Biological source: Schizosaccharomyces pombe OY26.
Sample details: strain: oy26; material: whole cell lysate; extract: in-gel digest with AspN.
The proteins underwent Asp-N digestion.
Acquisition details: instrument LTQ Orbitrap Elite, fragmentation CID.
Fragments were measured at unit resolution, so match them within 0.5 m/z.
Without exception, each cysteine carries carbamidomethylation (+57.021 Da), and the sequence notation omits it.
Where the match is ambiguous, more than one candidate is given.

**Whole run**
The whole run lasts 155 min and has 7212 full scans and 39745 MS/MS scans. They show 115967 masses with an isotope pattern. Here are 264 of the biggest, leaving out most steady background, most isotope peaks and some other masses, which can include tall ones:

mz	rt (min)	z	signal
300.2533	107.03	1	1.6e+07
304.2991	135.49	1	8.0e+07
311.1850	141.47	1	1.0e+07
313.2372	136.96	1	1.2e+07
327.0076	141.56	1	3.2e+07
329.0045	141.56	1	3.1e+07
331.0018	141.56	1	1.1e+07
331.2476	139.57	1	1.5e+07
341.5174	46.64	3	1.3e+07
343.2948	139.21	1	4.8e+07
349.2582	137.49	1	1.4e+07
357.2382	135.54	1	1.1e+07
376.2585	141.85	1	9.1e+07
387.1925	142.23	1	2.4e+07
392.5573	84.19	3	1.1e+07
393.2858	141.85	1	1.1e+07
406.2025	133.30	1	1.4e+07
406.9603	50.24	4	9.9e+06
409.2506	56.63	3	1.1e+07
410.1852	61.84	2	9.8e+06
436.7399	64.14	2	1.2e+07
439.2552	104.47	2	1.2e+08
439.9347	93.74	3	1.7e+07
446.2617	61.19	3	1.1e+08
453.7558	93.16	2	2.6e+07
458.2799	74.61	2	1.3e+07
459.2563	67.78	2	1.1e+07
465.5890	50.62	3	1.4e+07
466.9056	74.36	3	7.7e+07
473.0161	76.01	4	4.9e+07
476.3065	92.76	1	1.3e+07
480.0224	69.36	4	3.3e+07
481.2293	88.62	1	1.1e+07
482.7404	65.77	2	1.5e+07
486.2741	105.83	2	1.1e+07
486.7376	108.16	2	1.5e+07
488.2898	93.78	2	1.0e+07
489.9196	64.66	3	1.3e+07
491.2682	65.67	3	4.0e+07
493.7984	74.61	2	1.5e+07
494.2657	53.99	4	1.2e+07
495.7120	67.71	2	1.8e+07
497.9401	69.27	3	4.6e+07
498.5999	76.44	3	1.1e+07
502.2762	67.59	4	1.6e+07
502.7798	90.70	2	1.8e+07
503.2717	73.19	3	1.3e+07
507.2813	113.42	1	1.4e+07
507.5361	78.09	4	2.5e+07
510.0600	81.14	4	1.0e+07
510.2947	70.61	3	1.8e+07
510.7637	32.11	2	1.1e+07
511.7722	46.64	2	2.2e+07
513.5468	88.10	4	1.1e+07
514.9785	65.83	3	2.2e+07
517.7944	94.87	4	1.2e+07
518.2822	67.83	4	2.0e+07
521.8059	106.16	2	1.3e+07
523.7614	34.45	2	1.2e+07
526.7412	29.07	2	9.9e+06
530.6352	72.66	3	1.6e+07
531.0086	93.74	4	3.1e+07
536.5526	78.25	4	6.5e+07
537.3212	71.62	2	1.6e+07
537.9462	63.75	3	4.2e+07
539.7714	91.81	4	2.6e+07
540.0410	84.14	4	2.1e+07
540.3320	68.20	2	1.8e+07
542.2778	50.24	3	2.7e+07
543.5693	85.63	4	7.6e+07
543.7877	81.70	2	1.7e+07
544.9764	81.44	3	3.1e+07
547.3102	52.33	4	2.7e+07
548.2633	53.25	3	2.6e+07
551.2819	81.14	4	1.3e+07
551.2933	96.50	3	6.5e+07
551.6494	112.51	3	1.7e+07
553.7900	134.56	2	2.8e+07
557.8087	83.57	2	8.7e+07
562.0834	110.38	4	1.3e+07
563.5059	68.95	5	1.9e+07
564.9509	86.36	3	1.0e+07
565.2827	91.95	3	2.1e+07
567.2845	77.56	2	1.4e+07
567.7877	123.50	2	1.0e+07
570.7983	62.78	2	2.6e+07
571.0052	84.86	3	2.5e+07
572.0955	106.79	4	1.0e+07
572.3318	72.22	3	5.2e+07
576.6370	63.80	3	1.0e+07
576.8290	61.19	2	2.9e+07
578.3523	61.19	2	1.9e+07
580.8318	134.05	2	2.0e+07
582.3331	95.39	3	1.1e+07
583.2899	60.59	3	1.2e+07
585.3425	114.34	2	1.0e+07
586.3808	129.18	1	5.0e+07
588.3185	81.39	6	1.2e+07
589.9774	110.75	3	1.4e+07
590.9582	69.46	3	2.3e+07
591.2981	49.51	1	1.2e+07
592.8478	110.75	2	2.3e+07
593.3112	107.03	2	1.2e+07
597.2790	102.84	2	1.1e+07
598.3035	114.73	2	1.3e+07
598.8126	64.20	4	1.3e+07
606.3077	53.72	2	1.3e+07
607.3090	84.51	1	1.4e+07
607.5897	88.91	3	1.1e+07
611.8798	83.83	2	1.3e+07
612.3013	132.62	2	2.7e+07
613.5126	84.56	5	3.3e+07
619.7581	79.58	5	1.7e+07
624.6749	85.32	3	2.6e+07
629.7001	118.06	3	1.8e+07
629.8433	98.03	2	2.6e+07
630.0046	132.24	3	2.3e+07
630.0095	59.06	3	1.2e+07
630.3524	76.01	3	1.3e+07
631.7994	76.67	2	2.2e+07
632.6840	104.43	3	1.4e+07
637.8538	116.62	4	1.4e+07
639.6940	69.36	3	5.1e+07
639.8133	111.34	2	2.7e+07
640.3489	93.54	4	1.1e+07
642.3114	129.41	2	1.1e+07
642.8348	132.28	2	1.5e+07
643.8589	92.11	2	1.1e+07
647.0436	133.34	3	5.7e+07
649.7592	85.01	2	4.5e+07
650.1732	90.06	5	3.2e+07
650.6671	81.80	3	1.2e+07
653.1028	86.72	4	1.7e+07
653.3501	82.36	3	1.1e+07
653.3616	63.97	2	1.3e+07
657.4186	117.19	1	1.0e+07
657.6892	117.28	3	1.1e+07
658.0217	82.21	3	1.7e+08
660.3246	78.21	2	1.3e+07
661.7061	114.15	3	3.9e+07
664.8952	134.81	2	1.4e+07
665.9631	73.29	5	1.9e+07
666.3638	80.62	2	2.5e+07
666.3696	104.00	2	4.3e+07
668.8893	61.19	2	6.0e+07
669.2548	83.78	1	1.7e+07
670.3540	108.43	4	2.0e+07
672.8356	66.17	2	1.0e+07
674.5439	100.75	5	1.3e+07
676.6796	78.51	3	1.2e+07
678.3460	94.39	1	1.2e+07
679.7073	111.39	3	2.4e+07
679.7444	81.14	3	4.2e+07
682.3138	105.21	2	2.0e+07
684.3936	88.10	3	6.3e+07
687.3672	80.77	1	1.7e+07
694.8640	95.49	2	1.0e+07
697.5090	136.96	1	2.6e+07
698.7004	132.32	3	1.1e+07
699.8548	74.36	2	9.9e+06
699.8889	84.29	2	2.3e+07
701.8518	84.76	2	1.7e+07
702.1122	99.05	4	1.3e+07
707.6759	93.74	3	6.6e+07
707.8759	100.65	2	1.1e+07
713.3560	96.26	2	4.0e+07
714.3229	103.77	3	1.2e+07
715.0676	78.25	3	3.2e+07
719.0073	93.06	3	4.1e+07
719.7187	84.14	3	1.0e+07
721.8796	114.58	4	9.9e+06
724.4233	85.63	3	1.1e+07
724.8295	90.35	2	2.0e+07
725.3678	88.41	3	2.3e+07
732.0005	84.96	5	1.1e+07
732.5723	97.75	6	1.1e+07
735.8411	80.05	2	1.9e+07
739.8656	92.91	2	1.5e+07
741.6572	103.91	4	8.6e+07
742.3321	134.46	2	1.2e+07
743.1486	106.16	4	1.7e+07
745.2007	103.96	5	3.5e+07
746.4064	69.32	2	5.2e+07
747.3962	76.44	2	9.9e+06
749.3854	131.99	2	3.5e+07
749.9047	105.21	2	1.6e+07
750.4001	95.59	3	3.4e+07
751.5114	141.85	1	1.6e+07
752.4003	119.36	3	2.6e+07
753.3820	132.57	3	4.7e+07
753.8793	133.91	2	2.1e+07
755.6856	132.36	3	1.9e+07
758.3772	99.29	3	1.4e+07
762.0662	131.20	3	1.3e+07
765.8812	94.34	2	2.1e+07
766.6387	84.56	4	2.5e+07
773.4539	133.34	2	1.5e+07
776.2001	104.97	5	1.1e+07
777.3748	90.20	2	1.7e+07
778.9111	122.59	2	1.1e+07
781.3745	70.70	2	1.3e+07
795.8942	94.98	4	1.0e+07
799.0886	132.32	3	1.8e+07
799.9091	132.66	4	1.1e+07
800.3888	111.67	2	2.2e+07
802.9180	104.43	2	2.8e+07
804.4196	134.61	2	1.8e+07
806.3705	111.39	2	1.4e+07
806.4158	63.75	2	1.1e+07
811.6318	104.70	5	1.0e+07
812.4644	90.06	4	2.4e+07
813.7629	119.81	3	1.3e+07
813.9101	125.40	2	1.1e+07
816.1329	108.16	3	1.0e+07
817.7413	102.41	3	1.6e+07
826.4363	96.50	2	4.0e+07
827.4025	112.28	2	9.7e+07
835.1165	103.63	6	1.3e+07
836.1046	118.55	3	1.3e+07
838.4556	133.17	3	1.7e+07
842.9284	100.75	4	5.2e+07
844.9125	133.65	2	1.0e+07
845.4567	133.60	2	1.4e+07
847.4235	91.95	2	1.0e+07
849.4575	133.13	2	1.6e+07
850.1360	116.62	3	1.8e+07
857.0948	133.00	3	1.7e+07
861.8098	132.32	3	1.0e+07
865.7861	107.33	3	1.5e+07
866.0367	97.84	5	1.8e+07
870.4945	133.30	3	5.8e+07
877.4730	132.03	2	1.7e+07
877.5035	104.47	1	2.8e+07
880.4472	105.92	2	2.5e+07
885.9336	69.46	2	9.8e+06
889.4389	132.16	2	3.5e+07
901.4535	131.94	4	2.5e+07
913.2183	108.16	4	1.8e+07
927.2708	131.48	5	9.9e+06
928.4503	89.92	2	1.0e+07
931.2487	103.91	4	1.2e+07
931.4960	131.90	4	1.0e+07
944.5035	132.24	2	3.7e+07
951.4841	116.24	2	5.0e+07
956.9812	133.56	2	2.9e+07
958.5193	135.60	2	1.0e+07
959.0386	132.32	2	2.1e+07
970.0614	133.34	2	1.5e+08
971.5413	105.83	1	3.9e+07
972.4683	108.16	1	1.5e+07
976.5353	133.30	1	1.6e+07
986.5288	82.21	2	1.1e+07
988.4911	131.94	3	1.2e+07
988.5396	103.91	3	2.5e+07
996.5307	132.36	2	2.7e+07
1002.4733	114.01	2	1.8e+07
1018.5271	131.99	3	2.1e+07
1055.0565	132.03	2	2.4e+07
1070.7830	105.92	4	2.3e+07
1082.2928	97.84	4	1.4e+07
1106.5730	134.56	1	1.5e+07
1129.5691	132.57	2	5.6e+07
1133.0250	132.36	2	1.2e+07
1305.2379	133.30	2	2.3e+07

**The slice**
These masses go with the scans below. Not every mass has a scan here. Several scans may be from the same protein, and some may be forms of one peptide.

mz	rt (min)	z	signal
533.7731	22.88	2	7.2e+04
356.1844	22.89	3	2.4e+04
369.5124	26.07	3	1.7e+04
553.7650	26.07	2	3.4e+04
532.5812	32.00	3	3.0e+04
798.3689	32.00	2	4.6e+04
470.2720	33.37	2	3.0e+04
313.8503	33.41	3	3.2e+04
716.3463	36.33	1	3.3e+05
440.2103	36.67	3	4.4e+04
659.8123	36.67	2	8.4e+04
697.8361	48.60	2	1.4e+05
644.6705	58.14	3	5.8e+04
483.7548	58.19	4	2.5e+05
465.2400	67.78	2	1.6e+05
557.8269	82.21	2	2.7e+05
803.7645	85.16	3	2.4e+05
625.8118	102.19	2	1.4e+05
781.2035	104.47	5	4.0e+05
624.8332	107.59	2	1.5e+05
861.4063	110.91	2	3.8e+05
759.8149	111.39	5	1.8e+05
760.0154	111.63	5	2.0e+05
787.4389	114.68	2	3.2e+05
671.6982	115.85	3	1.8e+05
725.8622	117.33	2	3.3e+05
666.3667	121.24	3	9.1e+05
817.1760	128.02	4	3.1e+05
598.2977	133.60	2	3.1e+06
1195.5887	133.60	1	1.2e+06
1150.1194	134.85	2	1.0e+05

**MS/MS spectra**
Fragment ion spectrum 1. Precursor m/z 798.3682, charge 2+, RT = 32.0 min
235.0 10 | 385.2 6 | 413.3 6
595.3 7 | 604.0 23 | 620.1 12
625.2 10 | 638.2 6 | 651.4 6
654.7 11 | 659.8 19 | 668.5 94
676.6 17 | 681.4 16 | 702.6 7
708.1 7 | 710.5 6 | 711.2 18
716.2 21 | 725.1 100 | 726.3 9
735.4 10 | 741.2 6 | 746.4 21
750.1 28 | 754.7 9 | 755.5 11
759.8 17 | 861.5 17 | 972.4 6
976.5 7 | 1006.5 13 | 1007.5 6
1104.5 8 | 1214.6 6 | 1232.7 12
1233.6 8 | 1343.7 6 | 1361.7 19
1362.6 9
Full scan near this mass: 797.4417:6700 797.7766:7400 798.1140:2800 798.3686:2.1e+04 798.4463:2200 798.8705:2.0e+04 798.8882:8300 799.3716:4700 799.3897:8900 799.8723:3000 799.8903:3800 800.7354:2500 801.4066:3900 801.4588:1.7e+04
Leading candidate: PHEKQDRDAEEIE [99%]
Identified fragments: b2 = 235.0, b10^2 = 604.0, b11^2 = 668.5, y11^2 = 681.4, b12^2 = 725.1, b6 = 735.4, y12^2 = 750.1, y7 = 861.5, y8 = 976.5, b8 = 1006.5, b8 M+1 = 1007.5, y9 = 1104.5, y10-H2O = 1214.6, y10 = 1232.7, y10 M+1 = 1233.6, y11-H2O = 1343.7, y11 = 1361.7, y11 M+1 = 1362.6

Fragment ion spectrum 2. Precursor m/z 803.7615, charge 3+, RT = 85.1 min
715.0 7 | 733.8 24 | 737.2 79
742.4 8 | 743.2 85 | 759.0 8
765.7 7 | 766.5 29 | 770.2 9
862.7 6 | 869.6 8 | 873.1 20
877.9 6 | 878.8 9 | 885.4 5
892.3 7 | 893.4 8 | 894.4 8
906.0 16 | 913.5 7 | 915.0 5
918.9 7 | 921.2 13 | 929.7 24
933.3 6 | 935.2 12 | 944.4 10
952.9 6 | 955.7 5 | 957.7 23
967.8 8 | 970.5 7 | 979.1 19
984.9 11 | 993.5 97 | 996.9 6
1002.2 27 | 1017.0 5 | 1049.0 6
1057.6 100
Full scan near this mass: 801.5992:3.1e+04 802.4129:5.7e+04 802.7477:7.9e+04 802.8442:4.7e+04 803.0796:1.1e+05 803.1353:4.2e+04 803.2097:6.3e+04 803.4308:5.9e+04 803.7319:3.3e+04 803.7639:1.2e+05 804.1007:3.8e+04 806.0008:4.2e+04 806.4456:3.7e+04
Leading candidate: unknown

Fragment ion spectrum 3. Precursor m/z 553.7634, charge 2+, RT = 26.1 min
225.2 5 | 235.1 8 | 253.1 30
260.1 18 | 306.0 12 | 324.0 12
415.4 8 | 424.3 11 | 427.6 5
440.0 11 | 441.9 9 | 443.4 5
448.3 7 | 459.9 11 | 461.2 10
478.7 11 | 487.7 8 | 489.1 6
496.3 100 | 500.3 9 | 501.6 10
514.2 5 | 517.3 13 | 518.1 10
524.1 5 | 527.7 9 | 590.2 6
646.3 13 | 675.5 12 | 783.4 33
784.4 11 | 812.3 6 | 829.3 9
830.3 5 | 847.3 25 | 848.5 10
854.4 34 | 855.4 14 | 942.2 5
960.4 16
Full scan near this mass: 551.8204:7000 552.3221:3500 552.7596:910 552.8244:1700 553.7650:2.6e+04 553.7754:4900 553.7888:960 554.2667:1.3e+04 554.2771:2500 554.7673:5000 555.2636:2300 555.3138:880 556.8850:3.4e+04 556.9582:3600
Leading candidate: DHAHEQEIK [99%]
Identified fragments: a2 = 225.2, b2-H2O = 235.1, b2 = 253.1, y2 = 260.1, b3-H2O = 306.0, b3 = 324.0, b7^2 = 424.3, y7^2 = 427.6, b4 = 461.2, y8^2 = 496.3, y4-NH3 = 500.3, y4 = 517.3, b5 = 590.2, y5 = 646.3, y6 = 783.4, y6 M+1 = 784.4, b7-H2O = 829.3, b7 = 847.3, b7 M+1 = 848.5, y7 = 854.4, y7 M+1 = 855.4, b8-H2O = 942.2, b8 = 960.4

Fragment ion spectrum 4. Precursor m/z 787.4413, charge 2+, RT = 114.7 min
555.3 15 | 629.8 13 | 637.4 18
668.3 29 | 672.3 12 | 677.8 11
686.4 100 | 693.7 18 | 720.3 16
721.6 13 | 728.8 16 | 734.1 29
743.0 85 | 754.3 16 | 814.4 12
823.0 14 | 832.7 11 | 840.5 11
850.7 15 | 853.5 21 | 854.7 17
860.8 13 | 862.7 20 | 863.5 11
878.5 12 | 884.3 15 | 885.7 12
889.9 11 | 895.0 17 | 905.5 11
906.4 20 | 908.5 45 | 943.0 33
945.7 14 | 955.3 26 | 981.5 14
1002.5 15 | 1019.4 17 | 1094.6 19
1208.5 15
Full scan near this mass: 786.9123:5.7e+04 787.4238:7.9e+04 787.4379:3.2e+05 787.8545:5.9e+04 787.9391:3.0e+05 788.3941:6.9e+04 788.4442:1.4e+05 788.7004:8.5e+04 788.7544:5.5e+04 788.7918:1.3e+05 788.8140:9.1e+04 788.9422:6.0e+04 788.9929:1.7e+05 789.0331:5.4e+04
Leading candidate: DVRAILGGAQLNYLA [99%]
Identified fragments: b5 = 555.3, b6 = 668.3, b13^2 = 686.4, b14^2 = 743.0, b9 = 853.5, y9 = 906.4, b10 = 981.5, y10-NH3 = 1002.5, y10 = 1019.4, b11 = 1094.6, b12 = 1208.5

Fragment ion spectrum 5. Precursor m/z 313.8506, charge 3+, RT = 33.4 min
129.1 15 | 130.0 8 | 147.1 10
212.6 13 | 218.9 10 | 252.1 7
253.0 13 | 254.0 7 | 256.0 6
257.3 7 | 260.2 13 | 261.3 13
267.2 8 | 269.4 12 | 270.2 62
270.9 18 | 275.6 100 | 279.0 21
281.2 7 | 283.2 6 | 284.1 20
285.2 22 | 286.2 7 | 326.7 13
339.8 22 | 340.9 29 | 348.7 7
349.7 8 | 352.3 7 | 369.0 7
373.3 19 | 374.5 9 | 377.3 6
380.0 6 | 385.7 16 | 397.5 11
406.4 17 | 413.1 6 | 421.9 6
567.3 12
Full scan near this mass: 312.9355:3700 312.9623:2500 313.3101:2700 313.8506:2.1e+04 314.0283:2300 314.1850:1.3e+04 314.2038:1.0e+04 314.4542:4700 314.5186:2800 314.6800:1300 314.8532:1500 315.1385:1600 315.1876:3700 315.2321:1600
Leading candidate: DARSHLLK [99%]
Identified fragments: y1-H2O = 129.1, y1 = 147.1, y4^2 = 256.0, y2 = 260.2, y7^3 or b5-H2O^2 = 275.6, b5^2 = 284.1, b6^2 = 340.9, y3 = 373.3, y6^2 = 377.3, b7^2 = 397.5, b5 = 567.3

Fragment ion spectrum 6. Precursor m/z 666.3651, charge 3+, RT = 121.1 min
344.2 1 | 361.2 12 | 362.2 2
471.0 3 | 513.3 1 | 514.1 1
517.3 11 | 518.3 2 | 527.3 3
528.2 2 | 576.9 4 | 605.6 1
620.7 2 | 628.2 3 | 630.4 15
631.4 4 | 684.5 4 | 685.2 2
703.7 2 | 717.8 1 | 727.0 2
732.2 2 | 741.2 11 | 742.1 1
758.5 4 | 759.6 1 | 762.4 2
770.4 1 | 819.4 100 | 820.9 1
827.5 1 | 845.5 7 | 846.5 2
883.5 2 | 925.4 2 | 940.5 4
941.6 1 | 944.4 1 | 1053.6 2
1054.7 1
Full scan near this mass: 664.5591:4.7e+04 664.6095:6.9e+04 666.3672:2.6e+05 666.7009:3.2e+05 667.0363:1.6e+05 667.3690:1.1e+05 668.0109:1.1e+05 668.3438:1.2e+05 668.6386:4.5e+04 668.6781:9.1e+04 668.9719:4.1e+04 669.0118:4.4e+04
Leading candidate: DEGKNIILGIVSQLRPNM [99%]
Identified fragments: y3 = 361.2, y3 M+1 = 362.2, b9^2 = 471.0, y4 = 517.3, y4 M+1 = 518.3, b11^2 = 576.9, y17^3 = 628.2, y5 = 630.4, y5 M+1 = 631.4, b13^2 = 684.5, b14^2 = 741.2, y6 = 758.5, y6 M+1 = 759.6, b15^2 = 819.4, y7 = 845.5, y7 M+1 = 846.5, b9 = 940.5, b9 M+1 = 941.6, b10 = 1053.6, b10 M+1 = 1054.7

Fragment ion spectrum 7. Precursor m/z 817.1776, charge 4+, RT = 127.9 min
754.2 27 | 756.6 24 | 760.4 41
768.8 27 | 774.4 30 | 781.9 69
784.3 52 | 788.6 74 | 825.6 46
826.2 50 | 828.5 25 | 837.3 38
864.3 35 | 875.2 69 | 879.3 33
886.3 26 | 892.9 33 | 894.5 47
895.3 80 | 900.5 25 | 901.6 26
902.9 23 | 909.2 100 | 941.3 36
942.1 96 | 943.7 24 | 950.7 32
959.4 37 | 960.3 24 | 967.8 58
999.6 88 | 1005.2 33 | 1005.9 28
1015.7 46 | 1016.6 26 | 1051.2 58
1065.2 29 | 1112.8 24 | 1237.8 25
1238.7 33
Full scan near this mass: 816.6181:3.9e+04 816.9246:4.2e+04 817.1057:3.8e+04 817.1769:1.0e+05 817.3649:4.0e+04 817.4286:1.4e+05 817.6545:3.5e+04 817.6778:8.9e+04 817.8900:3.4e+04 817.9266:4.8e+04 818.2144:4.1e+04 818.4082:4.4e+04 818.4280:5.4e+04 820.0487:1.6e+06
Leading candidate: DLSKVTFPTFVLEPKSMLERITNFMSHP picked at isotope +1 [90%]
Identified fragments: y15^2 = 894.5, y16^2 = 959.4, y17^2 = 1015.7, y18^2 = 1065.2, y21^2 = 1237.8

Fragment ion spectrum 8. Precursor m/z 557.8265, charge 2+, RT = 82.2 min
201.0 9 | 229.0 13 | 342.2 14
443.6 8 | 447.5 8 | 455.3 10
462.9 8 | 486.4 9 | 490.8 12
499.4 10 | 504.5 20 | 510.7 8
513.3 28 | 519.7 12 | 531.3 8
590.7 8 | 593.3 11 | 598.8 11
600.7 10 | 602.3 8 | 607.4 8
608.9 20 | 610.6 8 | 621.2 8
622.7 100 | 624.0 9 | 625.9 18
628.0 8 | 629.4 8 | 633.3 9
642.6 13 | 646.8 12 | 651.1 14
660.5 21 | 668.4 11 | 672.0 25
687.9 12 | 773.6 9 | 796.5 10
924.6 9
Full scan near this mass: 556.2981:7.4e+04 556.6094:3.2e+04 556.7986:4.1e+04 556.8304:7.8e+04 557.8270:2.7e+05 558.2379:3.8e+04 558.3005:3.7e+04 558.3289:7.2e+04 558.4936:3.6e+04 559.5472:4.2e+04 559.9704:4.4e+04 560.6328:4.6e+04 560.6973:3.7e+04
Leading candidate: DLLLNVQKTA [99%]
Identified fragments: b2 = 229.0, b3 = 342.2, y8^2 = 443.6, b4 = 455.3, b8^2 = 462.9, y6 = 660.5, b6 = 668.4, y7 = 773.6, b7 = 796.5, b8 = 924.6

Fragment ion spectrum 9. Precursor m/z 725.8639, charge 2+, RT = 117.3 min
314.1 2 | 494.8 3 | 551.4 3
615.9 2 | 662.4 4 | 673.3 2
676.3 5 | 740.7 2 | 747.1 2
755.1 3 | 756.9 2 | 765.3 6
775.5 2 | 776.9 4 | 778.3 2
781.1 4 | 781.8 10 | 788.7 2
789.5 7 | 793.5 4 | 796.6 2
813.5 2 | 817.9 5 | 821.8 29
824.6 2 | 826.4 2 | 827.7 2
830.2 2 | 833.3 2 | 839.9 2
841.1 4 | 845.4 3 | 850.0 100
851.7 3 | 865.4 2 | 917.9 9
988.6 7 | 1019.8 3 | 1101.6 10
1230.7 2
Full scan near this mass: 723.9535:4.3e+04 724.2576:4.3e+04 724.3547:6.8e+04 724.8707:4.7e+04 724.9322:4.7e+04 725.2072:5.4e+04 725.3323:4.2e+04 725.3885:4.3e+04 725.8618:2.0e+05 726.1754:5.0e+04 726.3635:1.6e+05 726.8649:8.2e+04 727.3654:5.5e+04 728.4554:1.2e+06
Leading candidate: DRFSGLLQAIEDS [99%]
Identified fragments: b9^2 = 494.8, b11^2 = 615.9, y6 = 662.4, b6 = 676.3, y7 = 775.5, b7 = 789.5, b9 = 988.6, b10 = 1101.6, b11 = 1230.7

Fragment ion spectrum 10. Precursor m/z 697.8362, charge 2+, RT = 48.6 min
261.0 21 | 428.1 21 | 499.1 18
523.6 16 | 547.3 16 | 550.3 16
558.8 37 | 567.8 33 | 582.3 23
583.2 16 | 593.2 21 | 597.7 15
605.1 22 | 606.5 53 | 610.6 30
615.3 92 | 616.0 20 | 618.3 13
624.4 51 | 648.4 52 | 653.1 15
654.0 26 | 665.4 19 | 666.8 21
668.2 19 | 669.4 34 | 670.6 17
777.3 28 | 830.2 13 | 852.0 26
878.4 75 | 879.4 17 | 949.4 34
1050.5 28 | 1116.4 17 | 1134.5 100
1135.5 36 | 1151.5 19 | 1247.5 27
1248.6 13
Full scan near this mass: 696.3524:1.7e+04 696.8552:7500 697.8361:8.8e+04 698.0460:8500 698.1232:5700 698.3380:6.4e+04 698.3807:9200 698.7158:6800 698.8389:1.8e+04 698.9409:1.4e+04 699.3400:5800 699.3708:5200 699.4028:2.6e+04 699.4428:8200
Leading candidate: DQTTATETKSAIE [99%]
Identified fragments: y2 = 261.0, b4-H2O = 428.1, b5-H2O = 499.1, y5 = 547.3, b11^2 = 567.8, b6 = 618.3, b12^2 = 624.4, y6 = 648.4, y7 = 777.3, y8 = 878.4, y8 M+1 = 879.4, y9 = 949.4, y10 = 1050.5, b11 = 1134.5, b11 M+1 = 1135.5, y11 = 1151.5, b12 = 1247.5, b12 M+1 = 1248.6

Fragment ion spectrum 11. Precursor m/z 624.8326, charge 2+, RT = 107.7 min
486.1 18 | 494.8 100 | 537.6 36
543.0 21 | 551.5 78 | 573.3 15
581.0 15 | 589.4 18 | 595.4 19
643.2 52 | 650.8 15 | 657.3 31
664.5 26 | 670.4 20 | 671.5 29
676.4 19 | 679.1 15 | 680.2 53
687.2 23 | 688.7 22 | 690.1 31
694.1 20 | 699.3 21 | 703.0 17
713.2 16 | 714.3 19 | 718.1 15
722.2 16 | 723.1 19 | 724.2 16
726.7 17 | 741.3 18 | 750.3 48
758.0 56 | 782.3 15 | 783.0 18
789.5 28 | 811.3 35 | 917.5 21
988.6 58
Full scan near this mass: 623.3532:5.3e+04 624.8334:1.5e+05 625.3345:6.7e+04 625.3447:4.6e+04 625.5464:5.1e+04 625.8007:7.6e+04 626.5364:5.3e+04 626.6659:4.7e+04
Against scan 9, this peptide measures about 202.06 Da lighter. Shared peaks include that scan's b6, b7, b9 and b9^2. Shifted by that mass: that scan's y7 to 573.3 (y5 here).
Leading candidate: DRFSGLLQAIE [99%]
Identified fragments: b9^2 = 494.8, b10^2 = 551.5, y5 = 573.3, b6 = 676.4, b7 = 789.5, b8 = 917.5, b9 = 988.6

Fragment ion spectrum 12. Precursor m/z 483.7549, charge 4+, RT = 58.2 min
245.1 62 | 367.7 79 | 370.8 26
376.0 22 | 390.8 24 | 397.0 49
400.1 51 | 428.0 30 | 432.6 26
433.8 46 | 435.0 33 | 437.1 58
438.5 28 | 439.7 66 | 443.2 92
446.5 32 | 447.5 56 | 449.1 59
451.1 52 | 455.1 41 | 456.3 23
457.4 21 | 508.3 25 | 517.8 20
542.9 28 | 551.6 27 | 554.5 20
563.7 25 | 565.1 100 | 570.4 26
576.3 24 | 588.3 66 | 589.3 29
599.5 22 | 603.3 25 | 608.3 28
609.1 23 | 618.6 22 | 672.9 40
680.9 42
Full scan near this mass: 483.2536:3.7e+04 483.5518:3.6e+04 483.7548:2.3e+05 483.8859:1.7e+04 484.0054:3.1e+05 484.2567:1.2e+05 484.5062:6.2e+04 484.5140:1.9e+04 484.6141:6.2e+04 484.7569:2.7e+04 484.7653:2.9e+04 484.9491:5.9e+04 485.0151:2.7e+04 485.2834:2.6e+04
Leading candidate: DRIAFHKFLSENTKPE [99%]
Identified fragments: y2 = 245.1, b6^2 = 370.8, b11^3 = 449.1, b8^2 = 508.3, y14^3 = 554.5, b9^2 = 565.1, y5-H2O = 570.4, y5 = 588.3, y5 M+1 = 589.3, b10-H2O^2 = 599.5, b5 = 603.3, b10^2 = 608.3, b11^2 = 672.9

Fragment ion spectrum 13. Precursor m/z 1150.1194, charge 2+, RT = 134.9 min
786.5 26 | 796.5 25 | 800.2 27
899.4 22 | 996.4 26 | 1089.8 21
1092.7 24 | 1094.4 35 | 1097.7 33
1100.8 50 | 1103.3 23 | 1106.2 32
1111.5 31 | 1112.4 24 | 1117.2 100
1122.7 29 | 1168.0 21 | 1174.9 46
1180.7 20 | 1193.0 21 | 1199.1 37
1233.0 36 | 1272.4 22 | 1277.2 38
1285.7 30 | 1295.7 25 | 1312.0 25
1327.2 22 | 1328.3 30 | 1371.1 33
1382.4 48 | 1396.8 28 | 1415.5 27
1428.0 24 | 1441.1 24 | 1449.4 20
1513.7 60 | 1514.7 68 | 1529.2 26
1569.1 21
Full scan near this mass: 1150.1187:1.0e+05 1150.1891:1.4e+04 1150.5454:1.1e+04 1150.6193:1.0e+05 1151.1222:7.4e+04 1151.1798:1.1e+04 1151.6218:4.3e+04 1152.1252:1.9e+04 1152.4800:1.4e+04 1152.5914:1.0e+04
Leading candidate: unknown

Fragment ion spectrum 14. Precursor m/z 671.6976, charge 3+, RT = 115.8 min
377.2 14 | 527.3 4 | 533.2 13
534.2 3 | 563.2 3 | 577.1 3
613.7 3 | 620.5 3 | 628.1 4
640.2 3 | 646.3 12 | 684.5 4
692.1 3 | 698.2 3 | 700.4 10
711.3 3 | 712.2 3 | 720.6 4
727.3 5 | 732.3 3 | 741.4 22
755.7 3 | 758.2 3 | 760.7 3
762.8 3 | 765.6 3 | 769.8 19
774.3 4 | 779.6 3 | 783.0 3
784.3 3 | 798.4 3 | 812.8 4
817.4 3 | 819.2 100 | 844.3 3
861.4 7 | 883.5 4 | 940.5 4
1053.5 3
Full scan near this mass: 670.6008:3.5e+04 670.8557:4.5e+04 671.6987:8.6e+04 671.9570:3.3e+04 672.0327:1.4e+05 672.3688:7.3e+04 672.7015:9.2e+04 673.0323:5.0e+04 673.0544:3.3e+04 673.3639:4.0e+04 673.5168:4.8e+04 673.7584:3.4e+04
Relative to scan 6, this peptide measures about 16.00 Da heavier. The peaks in common include that scan's b9, b10, b13^2, b14^2 and b15^2. Moved by the same mass: that scan's y3 to 377.2, y4 to 533.2, y5 to 646.3, y6 to 774.3, y7 to 861.4.
Leading candidate: DEGKNIILGIVSQLRPNM[Oxidation] [90%]
Identified fragments: y3 = 377.2, y4 = 533.2, y4 M+1 = 534.2, b12^2 = 620.5, y5 = 646.3, b13^2 = 684.5, b14^2 = 741.4, y6 = 774.3, b15^2 = 819.2, y7 = 861.4, b8 = 883.5, b9 = 940.5, b10 = 1053.5

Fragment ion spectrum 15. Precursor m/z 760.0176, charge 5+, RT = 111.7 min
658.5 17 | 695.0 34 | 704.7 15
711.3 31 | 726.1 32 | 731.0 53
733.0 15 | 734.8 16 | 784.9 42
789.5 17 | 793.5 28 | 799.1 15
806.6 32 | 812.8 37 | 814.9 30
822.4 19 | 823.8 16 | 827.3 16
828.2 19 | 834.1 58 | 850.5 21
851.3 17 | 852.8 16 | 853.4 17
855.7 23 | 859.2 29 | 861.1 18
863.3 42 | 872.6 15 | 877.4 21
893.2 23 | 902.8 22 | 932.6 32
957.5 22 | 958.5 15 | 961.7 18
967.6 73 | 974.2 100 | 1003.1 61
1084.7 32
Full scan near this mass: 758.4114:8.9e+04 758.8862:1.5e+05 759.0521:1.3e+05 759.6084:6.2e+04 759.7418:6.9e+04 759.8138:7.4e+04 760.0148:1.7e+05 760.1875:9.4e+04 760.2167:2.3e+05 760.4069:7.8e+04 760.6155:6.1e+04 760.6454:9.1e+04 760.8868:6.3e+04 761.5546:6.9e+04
Leading candidate: DRGVNTFSPEGRLFQVEYAIEAIKLGSTAIGVKTK picked at isotope +1 [65%] / DRGVN[Deamidated]TFSPEGRLFQVEYAIEAIKLGSTAIGVKTK [15%] / DRGVNTFSPEGRLFQ[Deamidated]VEYAIEAIKLGSTAIGVKTK [5%]
Identified fragments for the first candidate: y17^2 = 850.5, b8 = 877.4, y10 = 961.7

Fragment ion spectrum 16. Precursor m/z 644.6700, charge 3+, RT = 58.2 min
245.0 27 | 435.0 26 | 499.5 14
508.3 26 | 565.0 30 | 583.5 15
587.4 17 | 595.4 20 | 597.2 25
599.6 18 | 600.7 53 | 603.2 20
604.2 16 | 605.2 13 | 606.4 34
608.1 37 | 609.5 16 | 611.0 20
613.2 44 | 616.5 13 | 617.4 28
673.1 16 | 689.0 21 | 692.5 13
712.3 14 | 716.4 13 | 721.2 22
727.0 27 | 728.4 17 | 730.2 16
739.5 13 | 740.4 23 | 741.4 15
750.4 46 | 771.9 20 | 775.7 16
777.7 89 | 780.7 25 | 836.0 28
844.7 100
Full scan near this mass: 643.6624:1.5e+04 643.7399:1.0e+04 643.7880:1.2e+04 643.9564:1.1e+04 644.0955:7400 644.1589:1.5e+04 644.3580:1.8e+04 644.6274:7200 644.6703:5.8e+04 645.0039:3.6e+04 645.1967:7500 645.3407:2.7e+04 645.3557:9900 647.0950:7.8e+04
The same neutral mass as scan 12, in a different charge state and at about the same time. The peaks in common include scan 12's b5, b8^2, b9^2, b10^2, b11^2 and y2.
Leading candidate: DRIAFHKFLSENTKPE [99%]
Identified fragments: y2 = 245.0, b7^2 = 435.0, b8^2 = 508.3, b9^2 = 565.0, y10^2 = 597.2, b5 = 603.2, y15^3 = 606.4, b10^2 = 608.1, b11^2 = 673.1, b6 = 740.4, b13^2 = 780.7, b14^2 = 844.7

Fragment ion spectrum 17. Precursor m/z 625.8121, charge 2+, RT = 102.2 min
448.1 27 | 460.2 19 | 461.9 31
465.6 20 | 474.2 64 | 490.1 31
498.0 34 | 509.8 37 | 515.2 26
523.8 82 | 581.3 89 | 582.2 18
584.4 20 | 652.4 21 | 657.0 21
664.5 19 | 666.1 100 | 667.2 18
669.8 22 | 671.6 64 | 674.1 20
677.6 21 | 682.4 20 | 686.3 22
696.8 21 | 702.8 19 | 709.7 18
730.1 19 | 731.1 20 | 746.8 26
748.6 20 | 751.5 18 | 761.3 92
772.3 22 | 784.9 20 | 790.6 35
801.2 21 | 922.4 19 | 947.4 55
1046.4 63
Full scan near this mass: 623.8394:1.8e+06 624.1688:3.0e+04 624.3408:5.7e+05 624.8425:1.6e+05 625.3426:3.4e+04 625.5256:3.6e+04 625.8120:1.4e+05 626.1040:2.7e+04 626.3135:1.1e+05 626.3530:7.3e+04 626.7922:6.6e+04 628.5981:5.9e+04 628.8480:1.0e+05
Leading candidate: DPLHGLQWVDA [98%]
Identified fragments: b8^2 = 474.2, y4 = 490.1, b9^2 = 523.8, b10^2 = 581.3, y6 = 731.1, b7 = 761.3, b8 = 947.4, b9 = 1046.4

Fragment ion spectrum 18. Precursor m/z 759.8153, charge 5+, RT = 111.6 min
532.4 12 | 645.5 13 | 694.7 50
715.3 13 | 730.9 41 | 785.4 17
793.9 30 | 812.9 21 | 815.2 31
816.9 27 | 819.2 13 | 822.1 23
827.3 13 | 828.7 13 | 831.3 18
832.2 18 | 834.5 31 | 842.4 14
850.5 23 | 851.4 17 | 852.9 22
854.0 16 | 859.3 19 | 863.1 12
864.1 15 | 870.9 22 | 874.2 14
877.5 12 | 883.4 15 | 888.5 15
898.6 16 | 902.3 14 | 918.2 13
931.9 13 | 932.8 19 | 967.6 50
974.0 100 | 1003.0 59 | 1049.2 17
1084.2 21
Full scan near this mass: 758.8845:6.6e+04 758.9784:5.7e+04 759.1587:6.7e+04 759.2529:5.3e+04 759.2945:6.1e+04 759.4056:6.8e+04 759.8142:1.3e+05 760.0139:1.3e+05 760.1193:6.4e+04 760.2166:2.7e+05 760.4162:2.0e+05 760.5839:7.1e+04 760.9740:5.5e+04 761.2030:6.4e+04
Leading candidate: DRGVNTFSPEGRLFQVEYAIEAIKLGSTAIGVKTK [90%]
Identified fragments: y5 = 532.4, y6 = 645.5, b13^2 = 715.3, y16^2 = 815.2, y17^2 = 850.5, b15^2 = 852.9, b8-H2O or b23-H2O^3 = 859.3, b8 = 877.5, y28^3 = 1003.0, b19^2 = 1084.2

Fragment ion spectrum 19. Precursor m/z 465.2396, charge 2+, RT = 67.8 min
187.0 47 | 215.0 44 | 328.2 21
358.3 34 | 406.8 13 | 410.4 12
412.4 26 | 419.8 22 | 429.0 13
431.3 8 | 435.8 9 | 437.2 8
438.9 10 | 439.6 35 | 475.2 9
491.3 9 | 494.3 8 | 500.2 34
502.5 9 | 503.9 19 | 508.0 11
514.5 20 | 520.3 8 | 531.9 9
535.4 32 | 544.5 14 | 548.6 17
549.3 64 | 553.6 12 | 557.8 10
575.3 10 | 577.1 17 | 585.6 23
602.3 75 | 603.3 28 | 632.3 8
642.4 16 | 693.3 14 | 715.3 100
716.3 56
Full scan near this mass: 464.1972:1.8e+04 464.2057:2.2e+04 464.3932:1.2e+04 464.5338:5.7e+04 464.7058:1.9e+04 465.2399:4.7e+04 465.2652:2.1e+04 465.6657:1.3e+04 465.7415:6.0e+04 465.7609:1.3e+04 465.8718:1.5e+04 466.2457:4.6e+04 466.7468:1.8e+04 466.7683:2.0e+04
Leading candidate: DVLYRYT [95%]
Identified fragments: a2 = 187.0, b2 = 215.0, b3 = 328.2, y5^2 = 358.3, b4 = 491.3, y4 = 602.3, y4 M+1 = 603.3, y5 = 715.3, y5 M+1 = 716.3

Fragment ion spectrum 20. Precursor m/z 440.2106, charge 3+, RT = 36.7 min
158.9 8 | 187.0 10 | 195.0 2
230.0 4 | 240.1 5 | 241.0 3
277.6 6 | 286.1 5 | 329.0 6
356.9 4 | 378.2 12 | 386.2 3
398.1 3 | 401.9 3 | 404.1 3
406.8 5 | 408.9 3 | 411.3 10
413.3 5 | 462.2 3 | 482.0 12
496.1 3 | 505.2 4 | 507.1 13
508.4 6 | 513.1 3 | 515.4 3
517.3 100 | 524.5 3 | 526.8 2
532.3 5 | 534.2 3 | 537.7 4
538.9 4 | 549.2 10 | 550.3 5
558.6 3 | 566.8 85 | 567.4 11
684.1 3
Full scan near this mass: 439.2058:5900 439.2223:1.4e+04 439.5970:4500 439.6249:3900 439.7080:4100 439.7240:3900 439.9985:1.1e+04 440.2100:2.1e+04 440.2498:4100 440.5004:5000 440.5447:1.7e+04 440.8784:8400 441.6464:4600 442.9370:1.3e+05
Leading candidate: DAVAREQQRMD [99%]
Identified fragments: a2 = 158.9, b2 = 187.0, b3 = 286.1, y9^3 = 378.2, y7^2 = 482.0, y8^2 = 517.3, y4 = 549.2, y9^2 = 566.8

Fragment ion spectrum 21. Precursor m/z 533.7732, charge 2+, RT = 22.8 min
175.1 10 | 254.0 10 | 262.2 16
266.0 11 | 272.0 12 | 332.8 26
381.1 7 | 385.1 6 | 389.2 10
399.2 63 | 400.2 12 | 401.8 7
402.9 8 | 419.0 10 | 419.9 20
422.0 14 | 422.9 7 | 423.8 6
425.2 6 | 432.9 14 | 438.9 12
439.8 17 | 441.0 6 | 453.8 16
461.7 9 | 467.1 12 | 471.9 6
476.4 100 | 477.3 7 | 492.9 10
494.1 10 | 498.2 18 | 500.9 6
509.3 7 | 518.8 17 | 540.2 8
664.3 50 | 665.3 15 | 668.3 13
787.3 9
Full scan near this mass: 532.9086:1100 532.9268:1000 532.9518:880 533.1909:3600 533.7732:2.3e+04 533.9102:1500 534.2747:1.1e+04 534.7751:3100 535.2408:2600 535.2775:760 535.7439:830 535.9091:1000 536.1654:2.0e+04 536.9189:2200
Leading candidate: DSSIHKHSR [99%]
Identified fragments: y1 = 175.1, y2 = 262.2, b3-H2O = 272.0, y5^2 = 332.8, y3-H2O = 381.1, b4-H2O = 385.1, y6^2 = 389.2, y3 = 399.2, y3 M+1 = 400.2, y7^2 = 432.9, y8^2 = 476.4, y4-H2O = 509.3, b5 = 540.2, y5 = 664.3, y5 M+1 = 665.3, b6 = 668.3, b7-H2O = 787.3

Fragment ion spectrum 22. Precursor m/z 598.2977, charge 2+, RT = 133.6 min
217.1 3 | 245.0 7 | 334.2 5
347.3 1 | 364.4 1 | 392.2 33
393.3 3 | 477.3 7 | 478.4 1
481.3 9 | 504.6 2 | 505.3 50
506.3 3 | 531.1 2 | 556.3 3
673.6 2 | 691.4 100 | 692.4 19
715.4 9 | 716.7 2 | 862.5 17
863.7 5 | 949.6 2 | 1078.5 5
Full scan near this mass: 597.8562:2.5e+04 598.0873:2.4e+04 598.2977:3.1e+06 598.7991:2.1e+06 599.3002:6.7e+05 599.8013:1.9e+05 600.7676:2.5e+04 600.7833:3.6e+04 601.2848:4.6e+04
Leading candidate: DEFIPIFSEV [99%]
Identified fragments: a2 = 217.1, b2 = 245.0, y3 = 334.2, b3 = 392.2, b3 M+1 = 393.3, a4 = 477.3, y4 = 481.3, b4 = 505.3, b4 M+1 = 506.3, y6 = 691.4, y6 M+1 = 692.4, b6 = 715.4, b7 = 862.5, b8 = 949.6, b9 = 1078.5

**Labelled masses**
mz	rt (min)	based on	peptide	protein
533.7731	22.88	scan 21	DSSIHKHSR	SPCC23B6.01c
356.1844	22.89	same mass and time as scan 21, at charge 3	DSSIHKHSR	SPCC23B6.01c
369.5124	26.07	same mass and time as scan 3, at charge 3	DHAHEQEIK	mic60
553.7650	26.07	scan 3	DHAHEQEIK	mic60
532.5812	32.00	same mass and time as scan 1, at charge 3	PHEKQDRDAEEIE	SPCC23B6.01c
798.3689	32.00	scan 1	PHEKQDRDAEEIE	SPCC23B6.01c
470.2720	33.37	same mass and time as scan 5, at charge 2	DARSHLLK	mic60
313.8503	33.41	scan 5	DARSHLLK	mic60
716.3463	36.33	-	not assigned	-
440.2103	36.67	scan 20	DAVAREQQRMD	pup2
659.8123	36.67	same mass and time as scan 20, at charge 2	DAVAREQQRMD	pup2
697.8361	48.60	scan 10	DQTTATETKSAIE	SPCC23B6.01c
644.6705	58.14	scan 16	DRIAFHKFLSENTKPE	SPCC23B6.01c
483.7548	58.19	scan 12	DRIAFHKFLSENTKPE	SPCC23B6.01c
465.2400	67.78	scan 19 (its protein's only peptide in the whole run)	DVLYRYT	npl4 (rests on one peptide)
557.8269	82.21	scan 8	DLLLNVQKTA	SPCC23B6.01c
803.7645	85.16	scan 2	not assigned	-
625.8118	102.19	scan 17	DPLHGLQWVDA	isn1
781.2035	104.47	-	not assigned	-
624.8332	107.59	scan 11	DRFSGLLQAIE	isn1
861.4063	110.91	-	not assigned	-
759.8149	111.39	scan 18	DRGVNTFSPEGRLFQVEYAIEAIKLGSTAIGVKTK	pup2
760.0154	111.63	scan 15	DRGVNTFSPEGRLFQVEYAIEAIKLGSTAIGVKTK picked at isotope +1 (uncertain)	pup2
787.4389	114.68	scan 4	DVRAILGGAQLNYLA	isn1
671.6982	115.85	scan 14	DEGKNIILGIVSQLRPNM[Oxidation]	SPCC23B6.01c
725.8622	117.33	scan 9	DRFSGLLQAIEDS	isn1
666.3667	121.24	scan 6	DEGKNIILGIVSQLRPNM	SPCC23B6.01c
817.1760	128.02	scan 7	DLSKVTFPTFVLEPKSMLERITNFMSHP picked at isotope +1	SPCC23B6.01c
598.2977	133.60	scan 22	DEFIPIFSEV	SPCC23B6.01c
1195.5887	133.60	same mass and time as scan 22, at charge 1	DEFIPIFSEV	SPCC23B6.01c
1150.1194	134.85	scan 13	not assigned	-

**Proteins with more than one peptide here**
- Scans 1, 6, 7, 8, 10, 12, 14, 16, 21 and 22: 8 peptides of Oxysterol-binding protein homolog C23B6.01c (SPCC23B6.01c, Q9UUA1). These scans cover residues 2-70, 319-331 and 381-415 of its 479 residues.
- Scans 3 and 5: 2 peptides of MICOS complex subunit mic60 (mic60, O59725). These scans cover residues 211-219 and 486-493 of its 550 residues.
- Scans 4, 9, 11 and 17: 4 peptides of IMP-specific 5'-nucleotidase 1 (isn1, O14349). These scans cover residues 123-137, 197-209 and 233-243 of its 405 residues.
- Scans 15, 18 and 20: 2 peptides of Probable proteasome subunit alpha type-5 (pup2, Q9UT97). These scans cover residues 9-43 and 237-247 of its 247 residues.